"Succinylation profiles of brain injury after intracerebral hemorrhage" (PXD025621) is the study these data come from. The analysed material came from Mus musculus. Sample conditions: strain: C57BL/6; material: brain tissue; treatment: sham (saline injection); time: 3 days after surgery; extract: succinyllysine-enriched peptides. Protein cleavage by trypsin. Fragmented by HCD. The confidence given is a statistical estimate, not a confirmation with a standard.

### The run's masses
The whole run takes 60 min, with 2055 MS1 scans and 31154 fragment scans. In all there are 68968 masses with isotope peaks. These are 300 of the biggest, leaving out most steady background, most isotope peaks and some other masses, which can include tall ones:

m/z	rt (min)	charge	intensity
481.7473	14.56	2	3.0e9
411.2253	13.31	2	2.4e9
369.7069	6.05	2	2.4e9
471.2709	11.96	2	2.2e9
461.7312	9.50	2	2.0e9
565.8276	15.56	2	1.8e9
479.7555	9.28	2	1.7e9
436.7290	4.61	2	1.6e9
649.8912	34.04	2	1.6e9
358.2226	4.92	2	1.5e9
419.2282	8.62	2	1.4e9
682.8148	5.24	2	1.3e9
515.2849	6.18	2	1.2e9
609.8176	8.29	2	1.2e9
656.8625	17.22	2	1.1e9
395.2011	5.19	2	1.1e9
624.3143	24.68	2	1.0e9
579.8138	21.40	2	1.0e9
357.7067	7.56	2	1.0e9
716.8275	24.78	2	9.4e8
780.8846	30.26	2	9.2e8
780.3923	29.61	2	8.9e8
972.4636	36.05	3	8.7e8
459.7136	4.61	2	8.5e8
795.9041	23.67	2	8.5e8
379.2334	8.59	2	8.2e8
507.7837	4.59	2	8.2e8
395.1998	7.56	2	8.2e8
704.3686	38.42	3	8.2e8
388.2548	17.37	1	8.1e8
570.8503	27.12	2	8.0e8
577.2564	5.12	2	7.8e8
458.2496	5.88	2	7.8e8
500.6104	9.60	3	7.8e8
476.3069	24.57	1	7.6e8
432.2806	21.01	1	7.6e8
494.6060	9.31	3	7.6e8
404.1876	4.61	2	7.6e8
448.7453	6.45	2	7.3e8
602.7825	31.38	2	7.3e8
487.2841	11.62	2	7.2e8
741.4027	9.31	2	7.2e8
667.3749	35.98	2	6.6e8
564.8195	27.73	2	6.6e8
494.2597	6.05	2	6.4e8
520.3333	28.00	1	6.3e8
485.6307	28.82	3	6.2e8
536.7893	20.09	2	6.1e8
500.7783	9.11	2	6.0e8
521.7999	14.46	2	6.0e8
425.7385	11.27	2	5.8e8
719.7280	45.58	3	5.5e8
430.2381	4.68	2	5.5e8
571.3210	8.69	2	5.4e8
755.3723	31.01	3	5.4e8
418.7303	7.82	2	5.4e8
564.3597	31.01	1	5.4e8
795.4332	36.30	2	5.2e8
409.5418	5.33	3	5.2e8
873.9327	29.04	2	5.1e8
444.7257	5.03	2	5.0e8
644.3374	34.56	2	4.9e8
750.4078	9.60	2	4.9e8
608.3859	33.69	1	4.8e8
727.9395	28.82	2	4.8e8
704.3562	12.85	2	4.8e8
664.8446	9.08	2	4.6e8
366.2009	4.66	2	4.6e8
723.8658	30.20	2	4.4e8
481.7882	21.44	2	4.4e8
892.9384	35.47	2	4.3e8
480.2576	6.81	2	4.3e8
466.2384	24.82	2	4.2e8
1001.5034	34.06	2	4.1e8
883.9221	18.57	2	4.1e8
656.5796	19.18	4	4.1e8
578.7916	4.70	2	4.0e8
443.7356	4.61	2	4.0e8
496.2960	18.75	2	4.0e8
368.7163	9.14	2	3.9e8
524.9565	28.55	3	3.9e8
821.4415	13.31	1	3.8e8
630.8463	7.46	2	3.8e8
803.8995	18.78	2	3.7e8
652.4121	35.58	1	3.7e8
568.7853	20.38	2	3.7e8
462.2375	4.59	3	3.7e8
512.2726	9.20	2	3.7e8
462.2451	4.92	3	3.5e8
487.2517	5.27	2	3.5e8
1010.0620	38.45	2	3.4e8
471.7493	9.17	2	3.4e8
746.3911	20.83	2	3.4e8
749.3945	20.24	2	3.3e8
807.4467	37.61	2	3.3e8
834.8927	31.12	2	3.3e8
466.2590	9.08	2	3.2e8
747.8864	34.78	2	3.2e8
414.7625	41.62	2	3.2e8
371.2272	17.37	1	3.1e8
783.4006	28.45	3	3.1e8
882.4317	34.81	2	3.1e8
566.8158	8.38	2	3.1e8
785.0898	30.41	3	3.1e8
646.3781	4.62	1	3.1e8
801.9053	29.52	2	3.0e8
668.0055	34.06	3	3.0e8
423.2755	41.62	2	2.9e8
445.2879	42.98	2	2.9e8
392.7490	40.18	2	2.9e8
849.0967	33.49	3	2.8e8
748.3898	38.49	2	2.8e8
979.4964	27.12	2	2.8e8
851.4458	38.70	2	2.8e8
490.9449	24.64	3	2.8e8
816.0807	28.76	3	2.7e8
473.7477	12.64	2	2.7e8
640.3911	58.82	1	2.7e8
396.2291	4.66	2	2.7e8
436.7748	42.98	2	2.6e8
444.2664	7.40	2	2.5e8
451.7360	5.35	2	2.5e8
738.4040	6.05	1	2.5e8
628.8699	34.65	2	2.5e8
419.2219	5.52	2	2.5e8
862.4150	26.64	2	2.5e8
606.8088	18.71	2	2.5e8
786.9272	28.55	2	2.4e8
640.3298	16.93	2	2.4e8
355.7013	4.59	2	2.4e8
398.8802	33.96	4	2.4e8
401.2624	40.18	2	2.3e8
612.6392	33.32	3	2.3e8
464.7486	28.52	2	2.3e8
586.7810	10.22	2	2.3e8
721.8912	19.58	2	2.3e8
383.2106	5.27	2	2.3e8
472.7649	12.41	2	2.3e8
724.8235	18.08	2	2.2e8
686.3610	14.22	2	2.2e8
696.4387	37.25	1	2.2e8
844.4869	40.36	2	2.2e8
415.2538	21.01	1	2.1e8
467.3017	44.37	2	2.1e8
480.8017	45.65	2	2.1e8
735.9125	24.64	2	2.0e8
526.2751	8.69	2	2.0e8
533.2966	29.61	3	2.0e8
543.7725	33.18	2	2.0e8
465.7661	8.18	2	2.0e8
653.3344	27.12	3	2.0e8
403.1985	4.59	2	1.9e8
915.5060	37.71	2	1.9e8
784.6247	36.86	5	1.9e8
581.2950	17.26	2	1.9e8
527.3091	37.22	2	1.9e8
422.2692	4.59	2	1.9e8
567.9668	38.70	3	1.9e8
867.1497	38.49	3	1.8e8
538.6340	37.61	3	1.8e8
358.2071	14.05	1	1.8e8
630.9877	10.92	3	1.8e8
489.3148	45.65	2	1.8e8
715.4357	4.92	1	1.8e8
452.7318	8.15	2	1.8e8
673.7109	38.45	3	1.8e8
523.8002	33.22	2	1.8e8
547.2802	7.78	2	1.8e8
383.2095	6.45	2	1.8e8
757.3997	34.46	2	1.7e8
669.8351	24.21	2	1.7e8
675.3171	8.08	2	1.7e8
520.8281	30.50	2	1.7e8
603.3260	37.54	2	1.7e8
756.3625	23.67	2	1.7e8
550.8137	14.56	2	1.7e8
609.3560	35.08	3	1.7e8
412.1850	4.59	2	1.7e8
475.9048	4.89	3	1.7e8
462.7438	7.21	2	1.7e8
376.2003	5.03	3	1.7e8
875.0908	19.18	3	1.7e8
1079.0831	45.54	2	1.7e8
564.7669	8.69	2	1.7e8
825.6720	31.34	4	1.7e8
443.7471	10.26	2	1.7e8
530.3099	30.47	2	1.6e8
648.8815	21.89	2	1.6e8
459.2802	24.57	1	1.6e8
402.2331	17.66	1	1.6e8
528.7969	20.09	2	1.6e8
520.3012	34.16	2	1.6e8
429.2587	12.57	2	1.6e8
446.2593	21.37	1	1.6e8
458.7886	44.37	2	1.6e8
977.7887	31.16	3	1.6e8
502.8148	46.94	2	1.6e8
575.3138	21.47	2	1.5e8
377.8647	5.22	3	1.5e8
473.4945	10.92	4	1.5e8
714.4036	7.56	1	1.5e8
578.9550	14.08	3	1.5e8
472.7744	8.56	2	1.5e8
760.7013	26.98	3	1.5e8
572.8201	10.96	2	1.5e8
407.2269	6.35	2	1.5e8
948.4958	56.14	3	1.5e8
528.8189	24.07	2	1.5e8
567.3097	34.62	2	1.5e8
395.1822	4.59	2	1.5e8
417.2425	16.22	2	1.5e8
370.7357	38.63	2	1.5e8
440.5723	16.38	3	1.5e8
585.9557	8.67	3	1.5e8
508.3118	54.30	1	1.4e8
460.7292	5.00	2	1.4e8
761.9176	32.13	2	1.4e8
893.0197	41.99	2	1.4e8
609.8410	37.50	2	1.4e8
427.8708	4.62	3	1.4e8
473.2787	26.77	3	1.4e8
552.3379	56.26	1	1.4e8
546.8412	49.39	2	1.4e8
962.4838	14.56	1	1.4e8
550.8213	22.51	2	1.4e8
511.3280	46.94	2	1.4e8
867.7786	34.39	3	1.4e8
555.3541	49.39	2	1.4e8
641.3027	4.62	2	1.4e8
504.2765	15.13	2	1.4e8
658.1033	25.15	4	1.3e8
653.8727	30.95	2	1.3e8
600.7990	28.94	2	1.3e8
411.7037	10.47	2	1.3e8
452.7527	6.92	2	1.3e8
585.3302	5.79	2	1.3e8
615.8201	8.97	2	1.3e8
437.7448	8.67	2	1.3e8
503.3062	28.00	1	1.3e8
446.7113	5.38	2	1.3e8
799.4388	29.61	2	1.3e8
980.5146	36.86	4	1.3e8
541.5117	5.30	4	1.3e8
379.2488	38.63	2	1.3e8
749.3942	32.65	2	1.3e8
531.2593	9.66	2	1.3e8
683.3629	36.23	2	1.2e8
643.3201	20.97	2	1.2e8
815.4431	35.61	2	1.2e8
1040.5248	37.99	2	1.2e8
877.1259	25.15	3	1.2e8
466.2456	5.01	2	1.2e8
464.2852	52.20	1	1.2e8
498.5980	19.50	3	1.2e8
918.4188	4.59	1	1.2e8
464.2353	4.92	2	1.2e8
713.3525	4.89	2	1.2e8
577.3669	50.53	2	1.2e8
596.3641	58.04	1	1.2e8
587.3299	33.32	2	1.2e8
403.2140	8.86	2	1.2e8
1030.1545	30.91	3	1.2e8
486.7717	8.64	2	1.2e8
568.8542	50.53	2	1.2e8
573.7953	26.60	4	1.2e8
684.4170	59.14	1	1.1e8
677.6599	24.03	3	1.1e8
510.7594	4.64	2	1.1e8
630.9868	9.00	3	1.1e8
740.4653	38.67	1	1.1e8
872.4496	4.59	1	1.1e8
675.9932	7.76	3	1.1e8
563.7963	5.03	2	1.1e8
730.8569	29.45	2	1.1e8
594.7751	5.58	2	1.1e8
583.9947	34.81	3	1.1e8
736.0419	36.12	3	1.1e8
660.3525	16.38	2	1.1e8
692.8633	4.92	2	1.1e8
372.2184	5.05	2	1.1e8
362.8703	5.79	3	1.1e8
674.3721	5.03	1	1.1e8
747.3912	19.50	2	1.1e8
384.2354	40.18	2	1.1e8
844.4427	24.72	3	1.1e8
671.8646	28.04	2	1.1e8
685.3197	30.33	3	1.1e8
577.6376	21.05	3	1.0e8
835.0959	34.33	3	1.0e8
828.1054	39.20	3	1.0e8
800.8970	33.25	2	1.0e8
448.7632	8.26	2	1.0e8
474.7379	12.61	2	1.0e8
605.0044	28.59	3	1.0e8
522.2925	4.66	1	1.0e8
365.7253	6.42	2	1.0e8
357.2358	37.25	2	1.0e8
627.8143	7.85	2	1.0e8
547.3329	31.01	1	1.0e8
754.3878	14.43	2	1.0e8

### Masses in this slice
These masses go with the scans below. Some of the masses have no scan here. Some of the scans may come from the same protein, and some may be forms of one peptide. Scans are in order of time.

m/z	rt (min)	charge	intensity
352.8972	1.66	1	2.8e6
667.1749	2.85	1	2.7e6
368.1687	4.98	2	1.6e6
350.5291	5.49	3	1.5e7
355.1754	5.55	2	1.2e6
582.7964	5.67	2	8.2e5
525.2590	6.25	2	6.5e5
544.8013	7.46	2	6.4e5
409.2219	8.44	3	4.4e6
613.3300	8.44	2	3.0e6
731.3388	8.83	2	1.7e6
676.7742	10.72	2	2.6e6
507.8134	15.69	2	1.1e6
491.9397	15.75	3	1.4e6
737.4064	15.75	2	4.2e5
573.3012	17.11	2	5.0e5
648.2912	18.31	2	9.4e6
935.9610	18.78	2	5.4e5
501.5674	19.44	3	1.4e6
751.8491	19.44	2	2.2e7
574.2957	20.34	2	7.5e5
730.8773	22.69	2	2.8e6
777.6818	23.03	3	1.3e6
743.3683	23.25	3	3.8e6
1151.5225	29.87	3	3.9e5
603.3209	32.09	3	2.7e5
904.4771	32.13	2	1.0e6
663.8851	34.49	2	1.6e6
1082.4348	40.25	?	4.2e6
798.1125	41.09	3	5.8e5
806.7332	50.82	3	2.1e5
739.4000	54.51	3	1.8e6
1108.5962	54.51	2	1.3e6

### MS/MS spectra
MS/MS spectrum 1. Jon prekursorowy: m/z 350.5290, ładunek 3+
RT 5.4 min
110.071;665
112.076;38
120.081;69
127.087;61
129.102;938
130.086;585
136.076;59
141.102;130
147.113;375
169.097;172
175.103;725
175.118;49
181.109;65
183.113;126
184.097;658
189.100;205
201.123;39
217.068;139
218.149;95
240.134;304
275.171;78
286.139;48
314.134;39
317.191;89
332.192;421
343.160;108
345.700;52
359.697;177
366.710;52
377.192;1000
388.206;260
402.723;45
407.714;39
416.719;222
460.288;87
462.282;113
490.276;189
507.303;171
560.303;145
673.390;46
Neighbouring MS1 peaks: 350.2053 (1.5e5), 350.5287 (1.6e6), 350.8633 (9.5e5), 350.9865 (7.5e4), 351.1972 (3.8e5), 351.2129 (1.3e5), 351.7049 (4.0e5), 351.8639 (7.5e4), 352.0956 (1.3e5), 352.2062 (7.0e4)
Call: KM(+15.99)TLK(+100.02)ANK (fair)
Peak assignments:
y1-H2O: 129.102
y1-NH3: 130.086
y1: 147.113
y3: 332.192
b5^2: 359.697
b3: 377.192
b4: 490.276
y4: 560.303
y5: 673.390

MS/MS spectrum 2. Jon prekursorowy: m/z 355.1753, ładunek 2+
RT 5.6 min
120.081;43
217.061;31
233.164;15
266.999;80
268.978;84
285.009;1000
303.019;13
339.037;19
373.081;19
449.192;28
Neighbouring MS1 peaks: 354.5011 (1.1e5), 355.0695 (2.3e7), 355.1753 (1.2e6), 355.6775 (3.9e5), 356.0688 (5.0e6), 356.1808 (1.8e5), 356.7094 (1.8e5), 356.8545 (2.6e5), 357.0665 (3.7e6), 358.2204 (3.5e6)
Call: no peptide assigned

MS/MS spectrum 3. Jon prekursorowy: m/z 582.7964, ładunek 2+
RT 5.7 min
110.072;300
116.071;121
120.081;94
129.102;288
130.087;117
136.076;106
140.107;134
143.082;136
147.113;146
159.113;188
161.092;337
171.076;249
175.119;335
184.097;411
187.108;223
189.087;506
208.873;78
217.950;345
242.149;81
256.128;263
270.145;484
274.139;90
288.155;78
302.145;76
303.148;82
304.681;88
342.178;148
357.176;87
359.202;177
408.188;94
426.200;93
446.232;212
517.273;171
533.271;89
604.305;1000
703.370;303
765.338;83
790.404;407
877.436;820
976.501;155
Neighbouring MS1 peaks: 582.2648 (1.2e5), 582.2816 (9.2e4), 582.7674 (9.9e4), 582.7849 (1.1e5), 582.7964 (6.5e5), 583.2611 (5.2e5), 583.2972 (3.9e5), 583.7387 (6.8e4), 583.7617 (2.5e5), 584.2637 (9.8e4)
Call: TSVSSVSASPSR (firm)
Peak assignments:
SV-CO internal: 159.113
a2: 161.092
b2-H2O: 171.076
y1: 175.119
SV internal: 187.108
b2: 189.087
ASP internal: 256.128
b3-H2O: 270.145
SVS internal: 274.139
b3: 288.155
y3-NH3: 342.178
b4-H2O: 357.176
y3: 359.202
y4: 446.232
y5: 517.273
y6: 604.305
y7: 703.370
y8: 790.404
y9: 877.436
y10: 976.501

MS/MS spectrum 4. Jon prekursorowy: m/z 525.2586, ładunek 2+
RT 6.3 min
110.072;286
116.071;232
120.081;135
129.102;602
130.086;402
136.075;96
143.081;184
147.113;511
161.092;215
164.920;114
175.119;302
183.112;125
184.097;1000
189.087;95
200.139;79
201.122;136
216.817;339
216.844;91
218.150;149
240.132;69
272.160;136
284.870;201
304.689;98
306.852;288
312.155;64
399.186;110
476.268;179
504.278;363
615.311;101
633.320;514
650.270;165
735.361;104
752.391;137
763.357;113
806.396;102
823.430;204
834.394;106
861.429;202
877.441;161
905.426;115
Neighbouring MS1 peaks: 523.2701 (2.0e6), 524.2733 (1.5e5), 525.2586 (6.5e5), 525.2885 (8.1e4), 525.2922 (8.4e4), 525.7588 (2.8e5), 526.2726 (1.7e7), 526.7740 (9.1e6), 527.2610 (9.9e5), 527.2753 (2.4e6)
Call: STK(+100.02)ESLER (firm)
Peak assignments:
a2: 161.092
y1: 175.119
b2: 189.087
b3-H2O: 399.186
y4: 504.278
y5-H2O: 615.311
y5: 633.320
y6: 861.429

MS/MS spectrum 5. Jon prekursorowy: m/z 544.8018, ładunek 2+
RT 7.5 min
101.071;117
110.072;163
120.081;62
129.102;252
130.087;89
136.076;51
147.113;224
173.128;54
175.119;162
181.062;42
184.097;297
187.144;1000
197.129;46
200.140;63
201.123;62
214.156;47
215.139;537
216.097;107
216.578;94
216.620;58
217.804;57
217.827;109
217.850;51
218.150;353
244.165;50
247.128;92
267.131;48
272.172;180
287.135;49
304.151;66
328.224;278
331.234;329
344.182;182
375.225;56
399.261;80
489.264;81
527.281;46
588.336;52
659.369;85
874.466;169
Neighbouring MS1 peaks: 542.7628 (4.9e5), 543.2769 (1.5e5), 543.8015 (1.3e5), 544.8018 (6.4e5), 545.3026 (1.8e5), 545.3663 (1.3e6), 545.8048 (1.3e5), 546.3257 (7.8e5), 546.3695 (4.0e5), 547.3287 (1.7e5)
Call: TISQAVNK(+100.02)K (good)
Peak assignments:
imm. Q: 101.071
y1-H2O: 129.102
y1-NH3: 130.087
y1: 147.113
a2: 187.144
b2-H2O: 197.129
b2: 215.139
SQA internal: 287.135
y2: 375.225
y3: 489.264
y4: 588.336
y5: 659.369
y7: 874.466

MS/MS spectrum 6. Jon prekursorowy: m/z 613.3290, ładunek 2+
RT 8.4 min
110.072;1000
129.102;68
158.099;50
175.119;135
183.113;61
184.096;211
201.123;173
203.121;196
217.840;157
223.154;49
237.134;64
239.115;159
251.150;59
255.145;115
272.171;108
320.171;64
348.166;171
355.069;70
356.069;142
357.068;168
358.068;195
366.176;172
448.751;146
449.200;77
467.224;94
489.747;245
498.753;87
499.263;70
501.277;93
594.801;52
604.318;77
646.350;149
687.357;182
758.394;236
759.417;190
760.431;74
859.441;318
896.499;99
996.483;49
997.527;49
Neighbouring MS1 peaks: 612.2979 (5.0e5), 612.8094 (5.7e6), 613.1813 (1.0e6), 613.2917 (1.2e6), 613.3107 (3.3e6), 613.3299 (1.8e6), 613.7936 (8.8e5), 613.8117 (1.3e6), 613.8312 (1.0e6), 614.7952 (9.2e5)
Call: K(+100.02)THLTELQR (firm)
Peak assignments:
imm. H: 110.072
y1: 175.119
a1: 201.123
y7^2: 448.751
b3: 467.224
parent-H2O^2: 604.318
y5: 646.350
y7: 896.499

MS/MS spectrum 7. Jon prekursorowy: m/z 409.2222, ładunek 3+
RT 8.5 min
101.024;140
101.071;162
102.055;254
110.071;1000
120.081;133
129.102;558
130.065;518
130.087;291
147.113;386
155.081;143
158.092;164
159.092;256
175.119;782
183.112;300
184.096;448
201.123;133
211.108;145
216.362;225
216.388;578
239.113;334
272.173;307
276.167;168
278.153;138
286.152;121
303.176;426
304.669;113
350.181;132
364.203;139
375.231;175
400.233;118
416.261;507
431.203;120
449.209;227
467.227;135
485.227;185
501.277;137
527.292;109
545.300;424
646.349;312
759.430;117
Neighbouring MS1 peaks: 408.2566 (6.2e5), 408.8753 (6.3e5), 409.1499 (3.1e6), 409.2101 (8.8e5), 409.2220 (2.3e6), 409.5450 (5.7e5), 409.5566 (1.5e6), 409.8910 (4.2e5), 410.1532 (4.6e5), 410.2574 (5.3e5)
The same neutral mass as scan 6, in a different charge state and at about the same time. Recurring here: scan 6's b3, y1 and y5.
Call: K(+100.02)THLTELQR (firm)
Peak assignments:
imm. Q: 101.071
imm. E: 102.055
imm. H: 110.071
y1-NH3: 158.092
y1: 175.119
a1: 201.123
TH internal: 239.113
y2-NH3: 286.152
y2: 303.176
y3: 416.261
b3-H2O: 449.209
b3: 467.227
y4-H2O: 527.292
y4: 545.300
y5: 646.349
y6: 759.430

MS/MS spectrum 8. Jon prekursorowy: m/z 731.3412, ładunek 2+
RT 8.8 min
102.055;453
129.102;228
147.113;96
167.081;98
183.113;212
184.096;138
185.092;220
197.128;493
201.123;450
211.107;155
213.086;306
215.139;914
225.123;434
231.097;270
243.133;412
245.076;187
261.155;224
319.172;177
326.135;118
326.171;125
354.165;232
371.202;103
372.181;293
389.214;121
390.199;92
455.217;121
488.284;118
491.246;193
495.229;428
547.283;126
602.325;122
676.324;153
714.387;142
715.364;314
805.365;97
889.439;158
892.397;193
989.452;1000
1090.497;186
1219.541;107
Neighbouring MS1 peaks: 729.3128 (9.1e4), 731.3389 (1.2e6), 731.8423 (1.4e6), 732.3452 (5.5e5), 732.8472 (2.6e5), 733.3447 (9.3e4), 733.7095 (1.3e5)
Call: ELETPSEEK(+100.02)SGR (firm)
Peak assignments:
a1: 102.055
PS-H2O internal: 167.081
PS internal: 185.092
ET-H2O internal: 213.086
a2: 215.139
b2-H2O: 225.123
ET internal: 231.097
b2: 243.133
y3: 319.172
b3-H2O: 354.165
b4-H2O: 455.217
y8^2: 495.229
y4: 547.283
y5: 676.324
y6: 805.365
y7: 892.397
y8: 989.452
y9: 1090.497
y10: 1219.541

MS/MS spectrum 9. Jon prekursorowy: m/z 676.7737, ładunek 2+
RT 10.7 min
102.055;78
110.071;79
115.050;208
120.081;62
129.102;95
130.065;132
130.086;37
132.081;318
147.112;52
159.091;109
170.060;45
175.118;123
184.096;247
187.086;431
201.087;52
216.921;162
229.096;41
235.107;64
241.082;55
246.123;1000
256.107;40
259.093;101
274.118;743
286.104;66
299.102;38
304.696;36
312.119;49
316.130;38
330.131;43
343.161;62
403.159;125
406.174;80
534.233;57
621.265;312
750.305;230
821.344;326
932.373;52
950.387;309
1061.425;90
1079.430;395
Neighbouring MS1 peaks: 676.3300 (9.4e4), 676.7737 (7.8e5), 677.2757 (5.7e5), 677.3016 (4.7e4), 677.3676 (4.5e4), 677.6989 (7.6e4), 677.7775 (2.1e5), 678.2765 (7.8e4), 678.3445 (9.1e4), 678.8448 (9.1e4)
Call: SWEEAESQC(+57.02)RA (good)
Peak assignments:
imm. E: 102.055
imm. W: 159.091
a2: 246.123
b2-H2O: 256.107
b2: 274.118
b3: 403.159
y3: 406.174
y4: 534.233
y5: 621.265
y6: 750.305
y7: 821.344
y8-H2O: 932.373
y8: 950.387
y9-H2O: 1061.425
y9: 1079.430

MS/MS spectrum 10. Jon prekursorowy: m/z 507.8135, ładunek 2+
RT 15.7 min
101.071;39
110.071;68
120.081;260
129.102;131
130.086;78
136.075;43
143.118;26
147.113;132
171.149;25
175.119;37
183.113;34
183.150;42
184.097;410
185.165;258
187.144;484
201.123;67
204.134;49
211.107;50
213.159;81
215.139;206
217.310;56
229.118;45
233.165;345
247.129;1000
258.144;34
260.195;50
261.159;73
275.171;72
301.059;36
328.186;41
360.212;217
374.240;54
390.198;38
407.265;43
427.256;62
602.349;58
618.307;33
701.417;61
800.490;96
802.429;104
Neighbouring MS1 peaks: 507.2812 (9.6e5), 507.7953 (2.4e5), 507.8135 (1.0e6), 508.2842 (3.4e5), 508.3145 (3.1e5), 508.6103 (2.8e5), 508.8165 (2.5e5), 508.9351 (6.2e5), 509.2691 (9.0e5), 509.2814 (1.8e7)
Call: TLVVK(+100.02)VQK (firm)
Peak assignments:
imm. Q: 101.071
y1-H2O: 129.102
y1-NH3: 130.086
y1: 147.113
a2: 187.144
b2: 215.139
y2-NH3: 258.144
y2: 275.171
y3: 374.240
VVK(+100.02) internal: 427.256
y4: 602.349
y5: 701.417
y6: 800.490

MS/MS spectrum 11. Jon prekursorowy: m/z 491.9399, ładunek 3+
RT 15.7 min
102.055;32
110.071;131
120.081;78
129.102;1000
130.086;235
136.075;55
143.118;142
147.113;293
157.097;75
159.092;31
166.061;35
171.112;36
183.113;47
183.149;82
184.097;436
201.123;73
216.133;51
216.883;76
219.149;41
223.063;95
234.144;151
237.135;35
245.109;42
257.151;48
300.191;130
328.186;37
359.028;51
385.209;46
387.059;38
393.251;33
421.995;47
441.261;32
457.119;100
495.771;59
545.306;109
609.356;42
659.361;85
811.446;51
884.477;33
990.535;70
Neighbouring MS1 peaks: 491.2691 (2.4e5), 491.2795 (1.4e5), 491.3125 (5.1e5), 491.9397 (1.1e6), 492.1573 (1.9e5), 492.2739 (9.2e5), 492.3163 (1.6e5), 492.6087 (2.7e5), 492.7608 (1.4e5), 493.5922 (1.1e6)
Call: GVK(+100.02)VENRPFLSK (good)
Peak assignments:
imm. E: 102.055
imm. F: 120.081
a2: 129.102
y1-NH3: 130.086
y1: 147.113
b2: 157.097
LS-H2O internal: 183.113
LS internal: 201.123
y2-H2O: 216.133
y2: 234.144
VK(+100.02)-CO internal: 300.191
VK(+100.02) internal: 328.186
b3: 385.209
y8^2: 495.771
y9^2: 545.306
y10^2: 659.361
y8: 990.535

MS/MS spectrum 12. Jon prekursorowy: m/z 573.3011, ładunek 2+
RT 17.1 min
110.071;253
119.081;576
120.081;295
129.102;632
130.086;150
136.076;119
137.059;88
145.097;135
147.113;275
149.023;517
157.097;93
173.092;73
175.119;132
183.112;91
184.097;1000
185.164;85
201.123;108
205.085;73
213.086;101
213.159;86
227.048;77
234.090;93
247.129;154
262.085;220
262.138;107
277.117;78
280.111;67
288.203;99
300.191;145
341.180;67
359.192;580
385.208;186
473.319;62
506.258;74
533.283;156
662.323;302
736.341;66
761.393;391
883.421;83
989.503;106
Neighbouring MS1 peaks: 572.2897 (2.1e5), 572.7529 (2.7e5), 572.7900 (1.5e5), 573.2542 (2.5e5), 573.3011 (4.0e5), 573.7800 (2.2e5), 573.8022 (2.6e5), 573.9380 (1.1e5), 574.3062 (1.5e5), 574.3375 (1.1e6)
Compared with scan 11, the neutral mass is about 328.21 Da lighter. Shared peaks include scan 11's b2 and b3. Moved by the same mass: scan 11's y8 to 662.323 (y5 here).
Call: GVK(+100.02)VENRPF (good)
Peak assignments:
imm. F: 120.081
a2: 129.102
b2: 157.097
b3: 385.208
y4: 533.283
y5: 662.323
y6: 761.393
y7: 989.503

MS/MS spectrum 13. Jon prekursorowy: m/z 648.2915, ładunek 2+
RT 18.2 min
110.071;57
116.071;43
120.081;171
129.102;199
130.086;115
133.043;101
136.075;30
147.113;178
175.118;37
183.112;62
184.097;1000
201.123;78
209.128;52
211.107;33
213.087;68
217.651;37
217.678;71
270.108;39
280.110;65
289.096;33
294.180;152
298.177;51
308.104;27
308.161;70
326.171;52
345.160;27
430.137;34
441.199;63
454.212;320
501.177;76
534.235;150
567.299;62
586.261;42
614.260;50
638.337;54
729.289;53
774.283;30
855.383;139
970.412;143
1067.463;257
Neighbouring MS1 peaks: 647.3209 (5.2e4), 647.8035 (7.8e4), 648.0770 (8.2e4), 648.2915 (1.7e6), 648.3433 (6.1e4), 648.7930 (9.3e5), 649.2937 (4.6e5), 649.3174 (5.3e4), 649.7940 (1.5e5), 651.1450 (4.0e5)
Call: K(+100.02)PDGC(+57.02)AIC(+57.02)FK (firm)
Peak assignments:
imm. F: 120.081
y1-H2O: 129.102
y1-NH3: 130.086
imm. C(cam): 133.043
y1: 147.113
a1: 201.123
PD internal: 213.087
PDG internal: 270.108
C(+57.02)F-CO internal: 280.110
GC(+57.02)A internal: 289.096
y2: 294.180
a2: 298.177
C(+57.02)F internal: 308.104
b2-H2O: 308.161
b2: 326.171
C(+57.02)AI internal: 345.160
PDGC(+57.02) internal: 430.137
b3: 441.199
y3: 454.212
PDGC(+57.02)A internal: 501.177
y9^2: 534.235
y4: 567.299
PDGC(+57.02)AI internal: 614.260
y5: 638.337
b6: 729.289
y7: 855.383
y8: 970.412
y9: 1067.463

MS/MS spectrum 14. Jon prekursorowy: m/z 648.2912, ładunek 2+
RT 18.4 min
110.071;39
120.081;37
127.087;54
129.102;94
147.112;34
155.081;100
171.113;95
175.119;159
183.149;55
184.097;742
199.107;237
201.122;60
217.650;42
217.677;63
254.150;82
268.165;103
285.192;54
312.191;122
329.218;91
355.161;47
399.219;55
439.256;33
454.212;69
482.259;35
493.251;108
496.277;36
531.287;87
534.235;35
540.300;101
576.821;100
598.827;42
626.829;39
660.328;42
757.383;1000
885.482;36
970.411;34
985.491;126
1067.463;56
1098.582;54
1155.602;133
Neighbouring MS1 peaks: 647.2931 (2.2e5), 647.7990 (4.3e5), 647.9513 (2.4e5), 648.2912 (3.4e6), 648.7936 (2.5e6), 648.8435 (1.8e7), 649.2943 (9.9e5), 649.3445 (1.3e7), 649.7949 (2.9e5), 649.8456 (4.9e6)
Same precursor as scan 13 and at about the same time. Recurring here: scan 13's y1, y3, y8, y9 and y9^2.
Call: K(+100.02)PDGC(+57.02)AIC(+57.02)FK (good)
Peak assignments:
imm. F: 120.081
y1-H2O: 129.102
y1: 147.112
a1: 201.122
y3: 454.212
y9^2: 534.235
y8: 970.411
y9: 1067.463

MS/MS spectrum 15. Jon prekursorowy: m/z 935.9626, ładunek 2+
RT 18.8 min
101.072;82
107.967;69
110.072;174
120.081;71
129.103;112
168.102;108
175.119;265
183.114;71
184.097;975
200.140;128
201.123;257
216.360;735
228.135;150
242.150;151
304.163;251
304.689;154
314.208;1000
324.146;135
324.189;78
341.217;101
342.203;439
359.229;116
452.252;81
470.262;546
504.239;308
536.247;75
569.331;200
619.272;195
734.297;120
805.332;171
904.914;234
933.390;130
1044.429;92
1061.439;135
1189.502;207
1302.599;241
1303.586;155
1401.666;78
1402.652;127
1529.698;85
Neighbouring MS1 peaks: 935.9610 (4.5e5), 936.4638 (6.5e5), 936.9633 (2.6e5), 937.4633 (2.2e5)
Call: K(+100.02)IQVLQQQADDAEER (firm)
Peak assignments:
imm. Q: 101.072
y1: 175.119
QV-CO internal: 200.140
a1: 201.123
QV internal: 228.135
IQ internal: 242.150
y2: 304.163
a2: 314.208
b2-H2O: 324.189
IQV internal: 341.217
b2: 342.203
b3-H2O: 452.252
b3: 470.262
y4: 504.239
b4: 569.331
y5: 619.272
y6: 734.297
y7: 805.332
y8: 933.390
y9-NH3: 1044.429
y9: 1061.439
y10: 1189.502
y11: 1302.599
y12: 1401.666
y13: 1529.698

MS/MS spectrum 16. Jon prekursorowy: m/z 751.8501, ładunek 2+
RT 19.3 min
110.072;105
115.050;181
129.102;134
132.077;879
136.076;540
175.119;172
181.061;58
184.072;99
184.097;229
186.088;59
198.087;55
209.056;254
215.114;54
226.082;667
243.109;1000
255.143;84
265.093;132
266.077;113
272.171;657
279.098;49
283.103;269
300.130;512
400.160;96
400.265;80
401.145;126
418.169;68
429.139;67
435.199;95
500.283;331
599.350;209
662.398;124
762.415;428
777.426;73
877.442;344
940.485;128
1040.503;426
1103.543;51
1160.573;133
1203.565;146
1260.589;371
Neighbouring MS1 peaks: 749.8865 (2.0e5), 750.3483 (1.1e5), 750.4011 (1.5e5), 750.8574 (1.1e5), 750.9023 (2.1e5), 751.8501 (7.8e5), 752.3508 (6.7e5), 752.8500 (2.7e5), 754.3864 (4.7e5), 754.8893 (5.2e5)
Call: NQGYYDYVK(+100.02)PR (firm)
Peak assignments:
imm. Y: 136.076
y1: 175.119
QG internal: 186.088
a2: 215.114
b2-NH3: 226.082
b2: 243.109
y2-NH3: 255.143
y2: 272.171
YD internal: 279.098
b3-NH3: 283.103
b3: 300.130
y3: 500.283
y4: 599.350
y5: 762.415
y6: 877.442
y7: 1040.503
y8: 1203.565
y9: 1260.589

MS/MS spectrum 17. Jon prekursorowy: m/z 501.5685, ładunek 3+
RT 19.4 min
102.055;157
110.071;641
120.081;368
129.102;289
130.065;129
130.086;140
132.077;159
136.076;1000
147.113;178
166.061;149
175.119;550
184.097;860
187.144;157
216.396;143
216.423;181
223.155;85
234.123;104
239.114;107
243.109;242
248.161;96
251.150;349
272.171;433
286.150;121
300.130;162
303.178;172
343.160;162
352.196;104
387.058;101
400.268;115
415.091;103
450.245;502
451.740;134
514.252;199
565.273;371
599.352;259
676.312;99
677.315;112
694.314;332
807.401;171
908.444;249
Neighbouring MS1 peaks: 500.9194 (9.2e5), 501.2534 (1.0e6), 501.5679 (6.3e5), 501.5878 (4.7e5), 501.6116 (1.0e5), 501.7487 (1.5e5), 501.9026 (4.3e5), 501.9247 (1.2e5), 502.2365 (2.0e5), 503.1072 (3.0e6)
Same neutral mass as scan 16, in a different charge state and at about the same time. The peaks in common include that scan's b2, b3, y1, y2 and y4.
Call: NQGYYDYVK(+100.02)PR (firm)
Peak assignments:
imm. Y: 136.076
y1: 175.119
b2: 243.109
y2: 272.171
b3: 300.130
y4: 599.352

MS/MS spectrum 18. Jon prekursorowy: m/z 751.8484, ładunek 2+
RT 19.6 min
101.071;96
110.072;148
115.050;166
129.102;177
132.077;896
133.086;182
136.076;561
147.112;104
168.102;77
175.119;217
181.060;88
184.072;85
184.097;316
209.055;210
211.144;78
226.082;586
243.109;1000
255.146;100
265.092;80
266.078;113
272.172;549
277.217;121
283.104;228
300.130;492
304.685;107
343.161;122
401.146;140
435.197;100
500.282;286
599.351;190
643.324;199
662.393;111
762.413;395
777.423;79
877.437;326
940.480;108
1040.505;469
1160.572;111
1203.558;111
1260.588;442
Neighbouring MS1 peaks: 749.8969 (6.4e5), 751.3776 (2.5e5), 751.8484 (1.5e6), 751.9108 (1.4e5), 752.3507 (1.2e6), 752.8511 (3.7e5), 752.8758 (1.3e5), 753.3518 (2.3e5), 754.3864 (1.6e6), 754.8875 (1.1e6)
The same neutral mass as scan 17, in a different charge state and at about the same time. The peaks in common include that scan's b2, b3, y1, y2 and y4.
Call: NQGYYDYVK(+100.02)PR (firm)
Peak assignments:
imm. Q: 101.071
imm. Y: 136.076
y1: 175.119
b2-NH3: 226.082
b2: 243.109
y2-NH3: 255.146
y2: 272.172
b3-NH3: 283.104
b3: 300.130
y3: 500.282
y4: 599.351
y5: 762.413
y6: 877.437
y7: 1040.505
y8: 1203.558
y9: 1260.588

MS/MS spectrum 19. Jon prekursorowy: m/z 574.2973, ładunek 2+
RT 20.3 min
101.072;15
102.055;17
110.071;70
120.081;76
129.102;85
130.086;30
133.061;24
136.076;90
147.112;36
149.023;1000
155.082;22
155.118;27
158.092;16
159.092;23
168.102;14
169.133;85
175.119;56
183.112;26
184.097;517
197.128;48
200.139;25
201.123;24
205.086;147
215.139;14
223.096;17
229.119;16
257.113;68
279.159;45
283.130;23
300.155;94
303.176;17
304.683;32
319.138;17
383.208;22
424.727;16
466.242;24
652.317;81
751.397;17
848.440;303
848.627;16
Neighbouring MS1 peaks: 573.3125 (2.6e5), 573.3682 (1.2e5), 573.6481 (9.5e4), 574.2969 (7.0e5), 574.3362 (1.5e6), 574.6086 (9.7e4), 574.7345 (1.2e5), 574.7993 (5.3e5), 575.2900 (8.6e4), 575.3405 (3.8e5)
Call: AK(+100.02)PVWYAGR (firm)
Peak assignments:
imm. Y: 136.076
y1-NH3: 158.092
imm. W: 159.092
y1: 175.119
b2-NH3: 283.130
b2: 300.155
y3: 303.176
PVW internal: 383.208
y7^2: 424.727
y4: 466.242
y5: 652.317
y6: 751.397
y7: 848.440

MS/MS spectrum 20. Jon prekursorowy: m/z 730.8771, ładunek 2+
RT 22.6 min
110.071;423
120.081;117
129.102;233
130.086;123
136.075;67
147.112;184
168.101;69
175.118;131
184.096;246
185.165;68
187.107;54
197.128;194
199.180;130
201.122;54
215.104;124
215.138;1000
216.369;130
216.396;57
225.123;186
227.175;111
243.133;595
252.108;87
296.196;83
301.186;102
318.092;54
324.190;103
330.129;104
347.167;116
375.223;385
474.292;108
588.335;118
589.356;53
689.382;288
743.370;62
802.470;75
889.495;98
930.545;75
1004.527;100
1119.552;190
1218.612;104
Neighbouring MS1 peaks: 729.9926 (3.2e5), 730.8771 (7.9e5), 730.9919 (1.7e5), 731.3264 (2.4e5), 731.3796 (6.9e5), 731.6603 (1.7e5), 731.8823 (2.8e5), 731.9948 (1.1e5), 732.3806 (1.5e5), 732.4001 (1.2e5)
Call: ELVDDSITNVK(+100.02)K (firm)
Peak assignments:
y1-H2O: 129.102
y1-NH3: 130.086
y1: 147.112
VD-CO internal: 187.107
SI internal: 201.122
VD internal: 215.104
a2: 215.138
b2-H2O: 225.123
b2: 243.133
DDS internal: 318.092
b3-H2O: 324.190
VDD internal: 330.129
y2: 375.223
y3: 474.292
y4: 588.335
y5: 689.382
y6: 802.470
y7: 889.495
y8: 1004.527
y9: 1119.552
y10: 1218.612

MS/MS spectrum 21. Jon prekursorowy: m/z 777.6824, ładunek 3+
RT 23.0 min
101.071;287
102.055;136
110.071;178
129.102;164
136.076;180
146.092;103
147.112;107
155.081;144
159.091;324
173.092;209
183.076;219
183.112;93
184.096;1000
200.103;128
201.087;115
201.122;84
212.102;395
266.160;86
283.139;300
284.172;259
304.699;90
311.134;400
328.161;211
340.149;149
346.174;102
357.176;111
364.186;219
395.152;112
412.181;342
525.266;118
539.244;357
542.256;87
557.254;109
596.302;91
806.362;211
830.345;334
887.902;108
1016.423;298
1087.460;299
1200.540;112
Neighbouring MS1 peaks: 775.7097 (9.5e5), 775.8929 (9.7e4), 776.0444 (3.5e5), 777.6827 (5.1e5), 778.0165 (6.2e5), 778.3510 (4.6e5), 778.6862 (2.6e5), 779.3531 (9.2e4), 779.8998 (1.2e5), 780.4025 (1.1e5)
Call: EAQK(+100.02)YPNAELAWC(+57.02)QEEHK (firm)
Peak assignments:
imm. Q: 101.071
a1: 102.055
imm. H: 110.071
y1-H2O: 129.102
imm. Y: 136.076
y1: 147.112
imm. W: 159.091
a2: 173.092
b2-H2O: 183.076
AQ internal: 200.103
b2: 201.087
PN internal: 212.102
y2-H2O: 266.160
PNA internal: 283.139
y2: 284.172
b3-H2O: 311.134
QK(+100.02) internal: 357.176
PNAE internal: 412.181
PNAEL internal: 525.266
b4-H2O: 539.244
y4: 542.256
b4: 557.254
PNAELA internal: 596.302
y13^2: 806.362
y6: 830.345
y14^2: 887.902
y7: 1016.423
y8: 1087.460
y9: 1200.540

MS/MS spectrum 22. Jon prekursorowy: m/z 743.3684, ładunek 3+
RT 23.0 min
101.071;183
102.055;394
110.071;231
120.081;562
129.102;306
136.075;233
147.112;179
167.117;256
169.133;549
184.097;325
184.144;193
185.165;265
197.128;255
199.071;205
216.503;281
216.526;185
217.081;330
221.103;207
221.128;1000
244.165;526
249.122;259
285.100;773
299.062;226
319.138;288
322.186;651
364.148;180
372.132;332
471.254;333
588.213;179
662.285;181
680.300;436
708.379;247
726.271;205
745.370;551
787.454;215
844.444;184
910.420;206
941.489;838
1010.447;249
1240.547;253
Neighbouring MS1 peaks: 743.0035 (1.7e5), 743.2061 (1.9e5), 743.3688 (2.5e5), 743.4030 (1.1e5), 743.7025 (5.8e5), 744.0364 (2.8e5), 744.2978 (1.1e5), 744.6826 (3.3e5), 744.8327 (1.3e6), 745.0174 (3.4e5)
Call: VADGQISTEVSEAPVASDK(+100.02)PK (good)
Peak assignments:
imm. Q: 101.071
imm. E: 102.055
y1-H2O: 129.102
y1: 147.112
y2: 244.165
y8^2: 471.254
y6: 745.370
y7: 844.444
y8: 941.489

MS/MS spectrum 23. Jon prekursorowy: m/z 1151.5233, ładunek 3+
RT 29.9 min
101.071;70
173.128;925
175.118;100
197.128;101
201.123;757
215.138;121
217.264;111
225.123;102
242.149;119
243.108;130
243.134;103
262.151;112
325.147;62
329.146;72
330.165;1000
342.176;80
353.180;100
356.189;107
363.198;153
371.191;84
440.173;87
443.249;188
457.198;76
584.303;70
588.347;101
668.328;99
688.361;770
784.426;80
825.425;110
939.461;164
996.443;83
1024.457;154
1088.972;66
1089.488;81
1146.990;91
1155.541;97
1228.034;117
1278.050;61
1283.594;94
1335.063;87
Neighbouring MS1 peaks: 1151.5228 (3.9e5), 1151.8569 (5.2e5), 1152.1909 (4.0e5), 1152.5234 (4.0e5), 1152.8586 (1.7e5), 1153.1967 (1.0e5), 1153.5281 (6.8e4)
Call: SIEIQNVDVYDEGPYTC(+57.02)SVQTDNHPK(+100.02)TSR (good)
Peak assignments:
imm. Q: 101.071
a2: 173.128
y1: 175.118
b2: 201.123
IE-CO internal: 215.138
IE-H2O internal: 225.123
IQ internal: 242.149
QN internal: 243.108
IE internal: 243.134
y2: 262.151
NVD internal: 329.146
b3: 330.165
QNV internal: 342.176
EIQ-H2O internal: 353.180
IQN internal: 356.189
y3: 363.198
EIQ internal: 371.191
b4: 443.249
b6-NH3: 668.328
y5: 688.361
b7: 784.426
y6: 825.425
y7: 939.461
y17^2: 1024.457
y18^2: 1088.972
y9: 1155.541
y20^2: 1228.034
y10: 1283.594
y22^2: 1335.063

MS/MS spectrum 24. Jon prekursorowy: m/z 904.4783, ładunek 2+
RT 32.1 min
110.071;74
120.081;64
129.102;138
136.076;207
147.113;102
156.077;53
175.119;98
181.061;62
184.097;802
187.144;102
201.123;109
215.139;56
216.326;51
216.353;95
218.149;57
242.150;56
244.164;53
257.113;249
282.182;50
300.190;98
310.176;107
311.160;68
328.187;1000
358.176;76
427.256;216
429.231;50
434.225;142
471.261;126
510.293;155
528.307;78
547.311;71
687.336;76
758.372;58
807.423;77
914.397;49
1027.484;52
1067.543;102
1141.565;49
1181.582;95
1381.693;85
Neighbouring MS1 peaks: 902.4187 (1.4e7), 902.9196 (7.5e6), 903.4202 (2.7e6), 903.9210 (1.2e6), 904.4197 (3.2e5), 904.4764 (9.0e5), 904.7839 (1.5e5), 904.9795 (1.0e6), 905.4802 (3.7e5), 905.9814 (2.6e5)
Call: VK(+100.02)VTVNYPPYISEAK (firm)
Peak assignments:
y1-H2O: 129.102
imm. Y: 136.076
y1: 147.113
y2-NH3: 201.123
y2: 218.149
a2: 300.190
b2-H2O: 310.176
b2-NH3: 311.160
b2: 328.187
YPP internal: 358.176
b3: 427.256
y4: 434.225
PPYI internal: 471.261
b4-H2O: 510.293
b4: 528.307
y5: 547.311
PPYISE internal: 687.336
y7: 807.423
y9: 1067.543
y10: 1181.582
y12: 1381.693

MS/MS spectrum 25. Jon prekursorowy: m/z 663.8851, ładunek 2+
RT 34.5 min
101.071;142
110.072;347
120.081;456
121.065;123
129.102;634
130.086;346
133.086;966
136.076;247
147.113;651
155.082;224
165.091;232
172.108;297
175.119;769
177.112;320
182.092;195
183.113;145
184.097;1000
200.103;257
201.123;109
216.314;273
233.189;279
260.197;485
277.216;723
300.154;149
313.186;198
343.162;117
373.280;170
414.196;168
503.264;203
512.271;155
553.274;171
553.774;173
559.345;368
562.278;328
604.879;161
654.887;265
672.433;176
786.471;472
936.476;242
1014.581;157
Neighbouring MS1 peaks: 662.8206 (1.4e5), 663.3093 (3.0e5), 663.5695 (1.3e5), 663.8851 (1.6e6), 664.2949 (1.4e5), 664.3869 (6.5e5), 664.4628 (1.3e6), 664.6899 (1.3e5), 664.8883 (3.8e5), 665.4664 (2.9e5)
Call: QALK(+100.02)NLGEILK (firm)
Peak assignments:
a1: 101.071
y1-H2O: 129.102
y1-NH3: 130.086
y1: 147.113
a2: 172.108
b2-H2O: 182.092
b2: 200.103
y2: 260.197
LGE internal: 300.154
b3: 313.186
y3: 373.280
NLGE internal: 414.196
y5: 559.345
y6: 672.433
y7: 786.471
b8-H2O: 936.476
y8: 1014.581

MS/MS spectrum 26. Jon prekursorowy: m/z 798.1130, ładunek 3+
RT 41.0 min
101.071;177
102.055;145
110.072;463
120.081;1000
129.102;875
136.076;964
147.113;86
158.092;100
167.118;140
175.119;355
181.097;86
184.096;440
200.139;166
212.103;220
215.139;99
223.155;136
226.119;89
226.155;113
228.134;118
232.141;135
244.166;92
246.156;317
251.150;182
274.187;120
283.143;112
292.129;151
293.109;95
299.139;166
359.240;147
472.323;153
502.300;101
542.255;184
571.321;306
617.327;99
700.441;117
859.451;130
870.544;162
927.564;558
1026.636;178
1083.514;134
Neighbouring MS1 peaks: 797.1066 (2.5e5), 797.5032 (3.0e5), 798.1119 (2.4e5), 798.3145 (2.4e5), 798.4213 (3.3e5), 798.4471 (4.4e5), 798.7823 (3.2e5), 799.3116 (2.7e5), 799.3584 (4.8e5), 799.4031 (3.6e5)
Call: KENTAQGPGAEVALVGGLK(+100.02)LLAR (good)
Peak assignments:
imm. Q: 101.071
imm. E: 102.055
y1-NH3: 158.092
y1: 175.119
GPG internal: 212.103
PGA internal: 226.119
GGL internal: 228.134
y2: 246.156
y3: 359.240
y4: 472.323
b11^2: 542.255
y5: 700.441
y7: 870.544
y8: 927.564
y9: 1026.636
b11: 1083.514

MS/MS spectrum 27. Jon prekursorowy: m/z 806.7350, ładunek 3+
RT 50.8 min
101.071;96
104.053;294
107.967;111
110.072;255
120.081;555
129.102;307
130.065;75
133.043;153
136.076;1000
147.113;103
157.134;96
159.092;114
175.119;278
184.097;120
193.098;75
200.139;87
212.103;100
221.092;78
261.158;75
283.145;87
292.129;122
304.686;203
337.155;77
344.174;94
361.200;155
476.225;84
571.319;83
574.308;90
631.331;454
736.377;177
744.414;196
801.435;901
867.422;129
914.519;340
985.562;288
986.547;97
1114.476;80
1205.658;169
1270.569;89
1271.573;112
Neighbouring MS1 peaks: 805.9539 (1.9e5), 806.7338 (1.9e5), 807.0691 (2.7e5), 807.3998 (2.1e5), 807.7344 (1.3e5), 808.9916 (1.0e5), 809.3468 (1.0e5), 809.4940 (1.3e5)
Call: GRFDFLMSC(+57.02)VGYAIGLGNVWR (firm)
Peak assignments:
imm. M: 104.053
imm. F: 120.081
imm. C(cam): 133.043
imm. Y: 136.076
imm. W: 159.092
y1: 175.119
GY-CO internal: 193.098
GY internal: 221.092
FL internal: 261.158
GYA internal: 292.129
b3-NH3: 344.174
b3: 361.200
b4: 476.225
y4: 574.308
y5: 631.331
b6: 736.377
y6: 744.414
y7: 801.435
b7: 867.422
y8: 914.519
y9: 985.562
b9: 1114.476
b11: 1270.569
b11 iso1: 1271.573

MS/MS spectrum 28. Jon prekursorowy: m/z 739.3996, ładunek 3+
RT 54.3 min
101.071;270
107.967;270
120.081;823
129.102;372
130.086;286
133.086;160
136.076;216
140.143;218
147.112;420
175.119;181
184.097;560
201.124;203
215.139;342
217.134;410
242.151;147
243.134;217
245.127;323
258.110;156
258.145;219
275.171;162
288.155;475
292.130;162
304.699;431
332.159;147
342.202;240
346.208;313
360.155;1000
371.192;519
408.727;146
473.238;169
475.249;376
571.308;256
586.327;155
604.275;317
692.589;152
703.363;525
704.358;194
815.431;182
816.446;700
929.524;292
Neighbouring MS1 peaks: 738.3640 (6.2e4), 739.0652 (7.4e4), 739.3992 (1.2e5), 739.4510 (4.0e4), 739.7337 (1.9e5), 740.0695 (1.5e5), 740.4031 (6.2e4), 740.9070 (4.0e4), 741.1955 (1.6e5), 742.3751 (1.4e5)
Call: IEQLSPFPFDLLLK(+100.02)EAQK (firm)
Peak assignments:
imm. Q: 101.071
imm. F: 120.081
y1-H2O: 129.102
y1-NH3: 130.086
y1: 147.112
LS internal: 201.124
a2: 215.139
PF-CO internal: 217.134
QL internal: 242.151
b2: 243.134
PF internal: 245.127
EQ internal: 258.110
y2-NH3: 258.145
y2: 275.171
SPF internal: 332.159
LK(+100.02) internal: 342.202
y3: 346.208
PFD internal: 360.155
b3: 371.192
y6^2: 408.727
PFDL internal: 473.238
y4: 475.249
b5: 571.308
PFDLL internal: 586.327
PFPFD internal: 604.275
y5: 703.363
b7: 815.431
y6: 816.446
y7: 929.524

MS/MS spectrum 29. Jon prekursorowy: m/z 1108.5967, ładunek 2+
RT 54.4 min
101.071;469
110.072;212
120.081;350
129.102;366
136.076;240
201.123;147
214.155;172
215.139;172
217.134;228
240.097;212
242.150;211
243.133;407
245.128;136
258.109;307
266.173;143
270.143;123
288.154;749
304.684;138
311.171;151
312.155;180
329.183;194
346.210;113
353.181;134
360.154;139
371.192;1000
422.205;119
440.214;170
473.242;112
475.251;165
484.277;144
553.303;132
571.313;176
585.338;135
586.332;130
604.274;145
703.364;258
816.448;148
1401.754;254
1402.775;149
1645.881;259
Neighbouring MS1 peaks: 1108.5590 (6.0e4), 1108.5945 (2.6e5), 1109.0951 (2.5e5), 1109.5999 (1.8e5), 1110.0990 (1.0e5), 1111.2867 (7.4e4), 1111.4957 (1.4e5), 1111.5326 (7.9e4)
Same neutral mass as scan 28, at another charge and at about the same time. The peaks in common include that scan's b2, b3, b5, y3, y4, y5 and y6.
Call: IEQLSPFPFDLLLK(+100.02)EAQK (firm)
Peak assignments:
imm. Q: 101.071
imm. F: 120.081
y1-H2O: 129.102
LS internal: 201.123
QL-CO internal: 214.155
a2: 215.139
PF-CO internal: 217.134
EQ-H2O internal: 240.097
QL internal: 242.150
b2: 243.133
PF internal: 245.128
EQ internal: 258.109
y3-NH3: 329.183
y3: 346.210
b3-H2O: 353.181
PFD internal: 360.154
b3: 371.192
PFDL internal: 473.242
y4: 475.251
b4: 484.277
b5-H2O: 553.303
b5: 571.313
PFPFD internal: 604.274
y5: 703.364
y6: 816.448
y11: 1401.754
y13: 1645.881

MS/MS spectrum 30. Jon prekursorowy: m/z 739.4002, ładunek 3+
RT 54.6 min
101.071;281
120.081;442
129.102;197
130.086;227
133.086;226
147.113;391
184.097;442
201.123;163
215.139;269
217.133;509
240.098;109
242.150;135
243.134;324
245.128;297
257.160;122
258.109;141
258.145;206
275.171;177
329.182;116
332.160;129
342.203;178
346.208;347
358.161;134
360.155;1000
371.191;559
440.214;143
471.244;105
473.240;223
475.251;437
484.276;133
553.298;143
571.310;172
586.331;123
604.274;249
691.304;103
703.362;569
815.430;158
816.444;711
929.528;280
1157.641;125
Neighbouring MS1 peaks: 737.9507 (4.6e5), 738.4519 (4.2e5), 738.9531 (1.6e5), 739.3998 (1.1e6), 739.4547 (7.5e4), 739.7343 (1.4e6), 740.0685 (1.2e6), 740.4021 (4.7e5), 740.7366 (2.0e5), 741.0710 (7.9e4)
Same neutral mass as scan 29, in a different charge state and at about the same time. Shared peaks include scan 29's b2, b3, b4, b5, y3, y4, y5 and y6.
Call: IEQLSPFPFDLLLK(+100.02)EAQK (firm)
Peak assignments:
imm. Q: 101.071
imm. F: 120.081
y1-H2O: 129.102
y1-NH3: 130.086
y1: 147.113
LS internal: 201.123
a2: 215.139
PF-CO internal: 217.133
EQ-H2O internal: 240.098
QL internal: 242.150
b2: 243.134
PF internal: 245.128
y2-H2O: 257.160
EQ internal: 258.109
y2-NH3: 258.145
y2: 275.171
y3-NH3: 329.182
SPF internal: 332.160
LK(+100.02) internal: 342.203
y3: 346.208
K(+100.02)E internal: 358.161
PFD internal: 360.155
b3: 371.191
LK(+100.02)E internal: 471.244
PFDL internal: 473.240
y4: 475.251
b4: 484.276
b5-H2O: 553.298
b5: 571.310
PFPFD internal: 604.274
y5: 703.362
b7: 815.430
y6: 816.444
y7: 929.528
y9: 1157.641

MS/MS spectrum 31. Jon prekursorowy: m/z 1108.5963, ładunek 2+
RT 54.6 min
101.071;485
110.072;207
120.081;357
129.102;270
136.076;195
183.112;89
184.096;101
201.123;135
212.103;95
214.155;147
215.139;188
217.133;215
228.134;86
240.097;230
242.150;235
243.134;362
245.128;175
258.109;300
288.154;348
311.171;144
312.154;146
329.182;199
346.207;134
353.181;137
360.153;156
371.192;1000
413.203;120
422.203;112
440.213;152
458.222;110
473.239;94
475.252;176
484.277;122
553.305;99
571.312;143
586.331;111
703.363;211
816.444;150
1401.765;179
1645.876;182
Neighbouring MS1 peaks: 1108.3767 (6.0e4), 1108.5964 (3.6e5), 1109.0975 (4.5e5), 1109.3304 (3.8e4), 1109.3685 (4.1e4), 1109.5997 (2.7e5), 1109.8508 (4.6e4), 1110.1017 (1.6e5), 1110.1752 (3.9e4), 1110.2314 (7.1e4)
The same neutral mass as scan 30, in a different charge state and at about the same time. The peaks in common include scan 30's b2, b3, b4, b5, y3, y4, y5 and y6.
Call: IEQLSPFPFDLLLK(+100.02)EAQK (firm)
Peak assignments:
imm. Q: 101.071
imm. F: 120.081
y1-H2O: 129.102
LS-H2O internal: 183.112
LS internal: 201.123
QL-CO internal: 214.155
a2: 215.139
PF-CO internal: 217.133
EQ-H2O internal: 240.097
QL internal: 242.150
b2: 243.134
PF internal: 245.128
EQ internal: 258.109
y3-NH3: 329.182
y3: 346.207
b3-H2O: 353.181
PFD internal: 360.153
b3: 371.192
y4-NH3: 458.222
PFDL internal: 473.239
y4: 475.252
b4: 484.277
b5-H2O: 553.305
b5: 571.312
y5: 703.363
y6: 816.444
y11: 1401.765
y13: 1645.876

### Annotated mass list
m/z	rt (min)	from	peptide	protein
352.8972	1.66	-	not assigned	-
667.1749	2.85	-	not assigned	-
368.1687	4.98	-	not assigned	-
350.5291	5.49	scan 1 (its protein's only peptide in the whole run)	KM(+15.99)TLK(+100.02)ANK (uncertain)	Lcor, if the peptide is right (rests on one peptide)
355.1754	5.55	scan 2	not assigned	-
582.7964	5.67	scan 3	TSVSSVSASPSR	Nefh
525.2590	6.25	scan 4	STK(+100.02)ESLER	Nefh
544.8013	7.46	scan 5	TISQAVNK(+100.02)K	Nckap1
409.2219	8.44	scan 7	K(+100.02)THLTELQR	Ogdh
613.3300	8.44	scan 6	K(+100.02)THLTELQR	Ogdh
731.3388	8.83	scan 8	ELETPSEEK(+100.02)SGR	Bcan
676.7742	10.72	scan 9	SWEEAESQC(+57.02)RA	Bcan
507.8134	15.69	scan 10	TLVVK(+100.02)VQK	Slc6a1
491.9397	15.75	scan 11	GVK(+100.02)VENRPFLSK	Ntm
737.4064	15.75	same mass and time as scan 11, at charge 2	GVK(+100.02)VENRPFLSK	Ntm
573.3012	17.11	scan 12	GVK(+100.02)VENRPF	Ntm
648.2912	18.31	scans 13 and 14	K(+100.02)PDGC(+57.02)AIC(+57.02)FK	Angel2
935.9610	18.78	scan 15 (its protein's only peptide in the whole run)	K(+100.02)IQVLQQQADDAEER	Tpm3 (rests on one peptide)
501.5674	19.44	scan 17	NQGYYDYVK(+100.02)PR	Ogdh
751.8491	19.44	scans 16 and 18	NQGYYDYVK(+100.02)PR	Ogdh
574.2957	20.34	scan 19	AK(+100.02)PVWYAGR	Ogdh
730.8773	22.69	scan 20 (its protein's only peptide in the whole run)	ELVDDSITNVK(+100.02)K	Pcmt1 (rests on one peptide)
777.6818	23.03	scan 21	EAQK(+100.02)YPNAELAWC(+57.02)QEEHK	Ogdh
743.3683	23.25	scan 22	VADGQISTEVSEAPVASDK(+100.02)PK	Slc6a1
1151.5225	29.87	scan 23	SIEIQNVDVYDEGPYTC(+57.02)SVQTDNHPK(+100.02)TSR	Ntm
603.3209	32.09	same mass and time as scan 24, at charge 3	VK(+100.02)VTVNYPPYISEAK	Ntm
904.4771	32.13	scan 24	VK(+100.02)VTVNYPPYISEAK	Ntm
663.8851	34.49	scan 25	QALK(+100.02)NLGEILK	Rida
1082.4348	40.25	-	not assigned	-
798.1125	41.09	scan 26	KENTAQGPGAEVALVGGLK(+100.02)LLAR	Angel2
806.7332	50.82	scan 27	GRFDFLMSC(+57.02)VGYAIGLGNVWR	Slc6a1
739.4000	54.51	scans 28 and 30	IEQLSPFPFDLLLK(+100.02)EAQK	Ogdh
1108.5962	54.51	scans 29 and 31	IEQLSPFPFDLLLK(+100.02)EAQK	Ogdh

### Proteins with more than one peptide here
- Scans 3 and 4: 2 peptides of Neurofilament heavy polypeptide (Nefh, P19246). These scans cover residues 53-64 and 335-342 of its 1090 residues.
- Scans 6, 7, 16, 17, 18, 19, 21, 28, 29, 30 and 31: 5 peptides of 2-oxoglutarate dehydrogenase complex component E1 (Ogdh, Q60597). These scans cover residues 930-972, 980-988 and 1000-1008 of its 1023 residues.
- Scans 8 and 9: 2 peptides of Brevican core protein (Bcan, Q61361). These scans cover residues 582-593 and 684-694 of its 883 residues.
- Scans 10, 22 and 27: 3 peptides of Sodium- and chloride-dependent GABA transporter 1 (Slc6a1, P31648). These scans cover residues 8-36 and 49-69 of its 599 residues.
- Scans 11, 12, 23 and 24: 4 peptides of Neurotrimin (Ntm, Q99PJ0). These scans cover residues 99-127, 215-229 and 268-279 of its 344 residues.
- Scans 13, 14 and 26: 2 peptides of Protein angel homolog 2 (Angel2, Q8K1C0). These scans cover residues 250-259 and 487-509 of its 544 residues.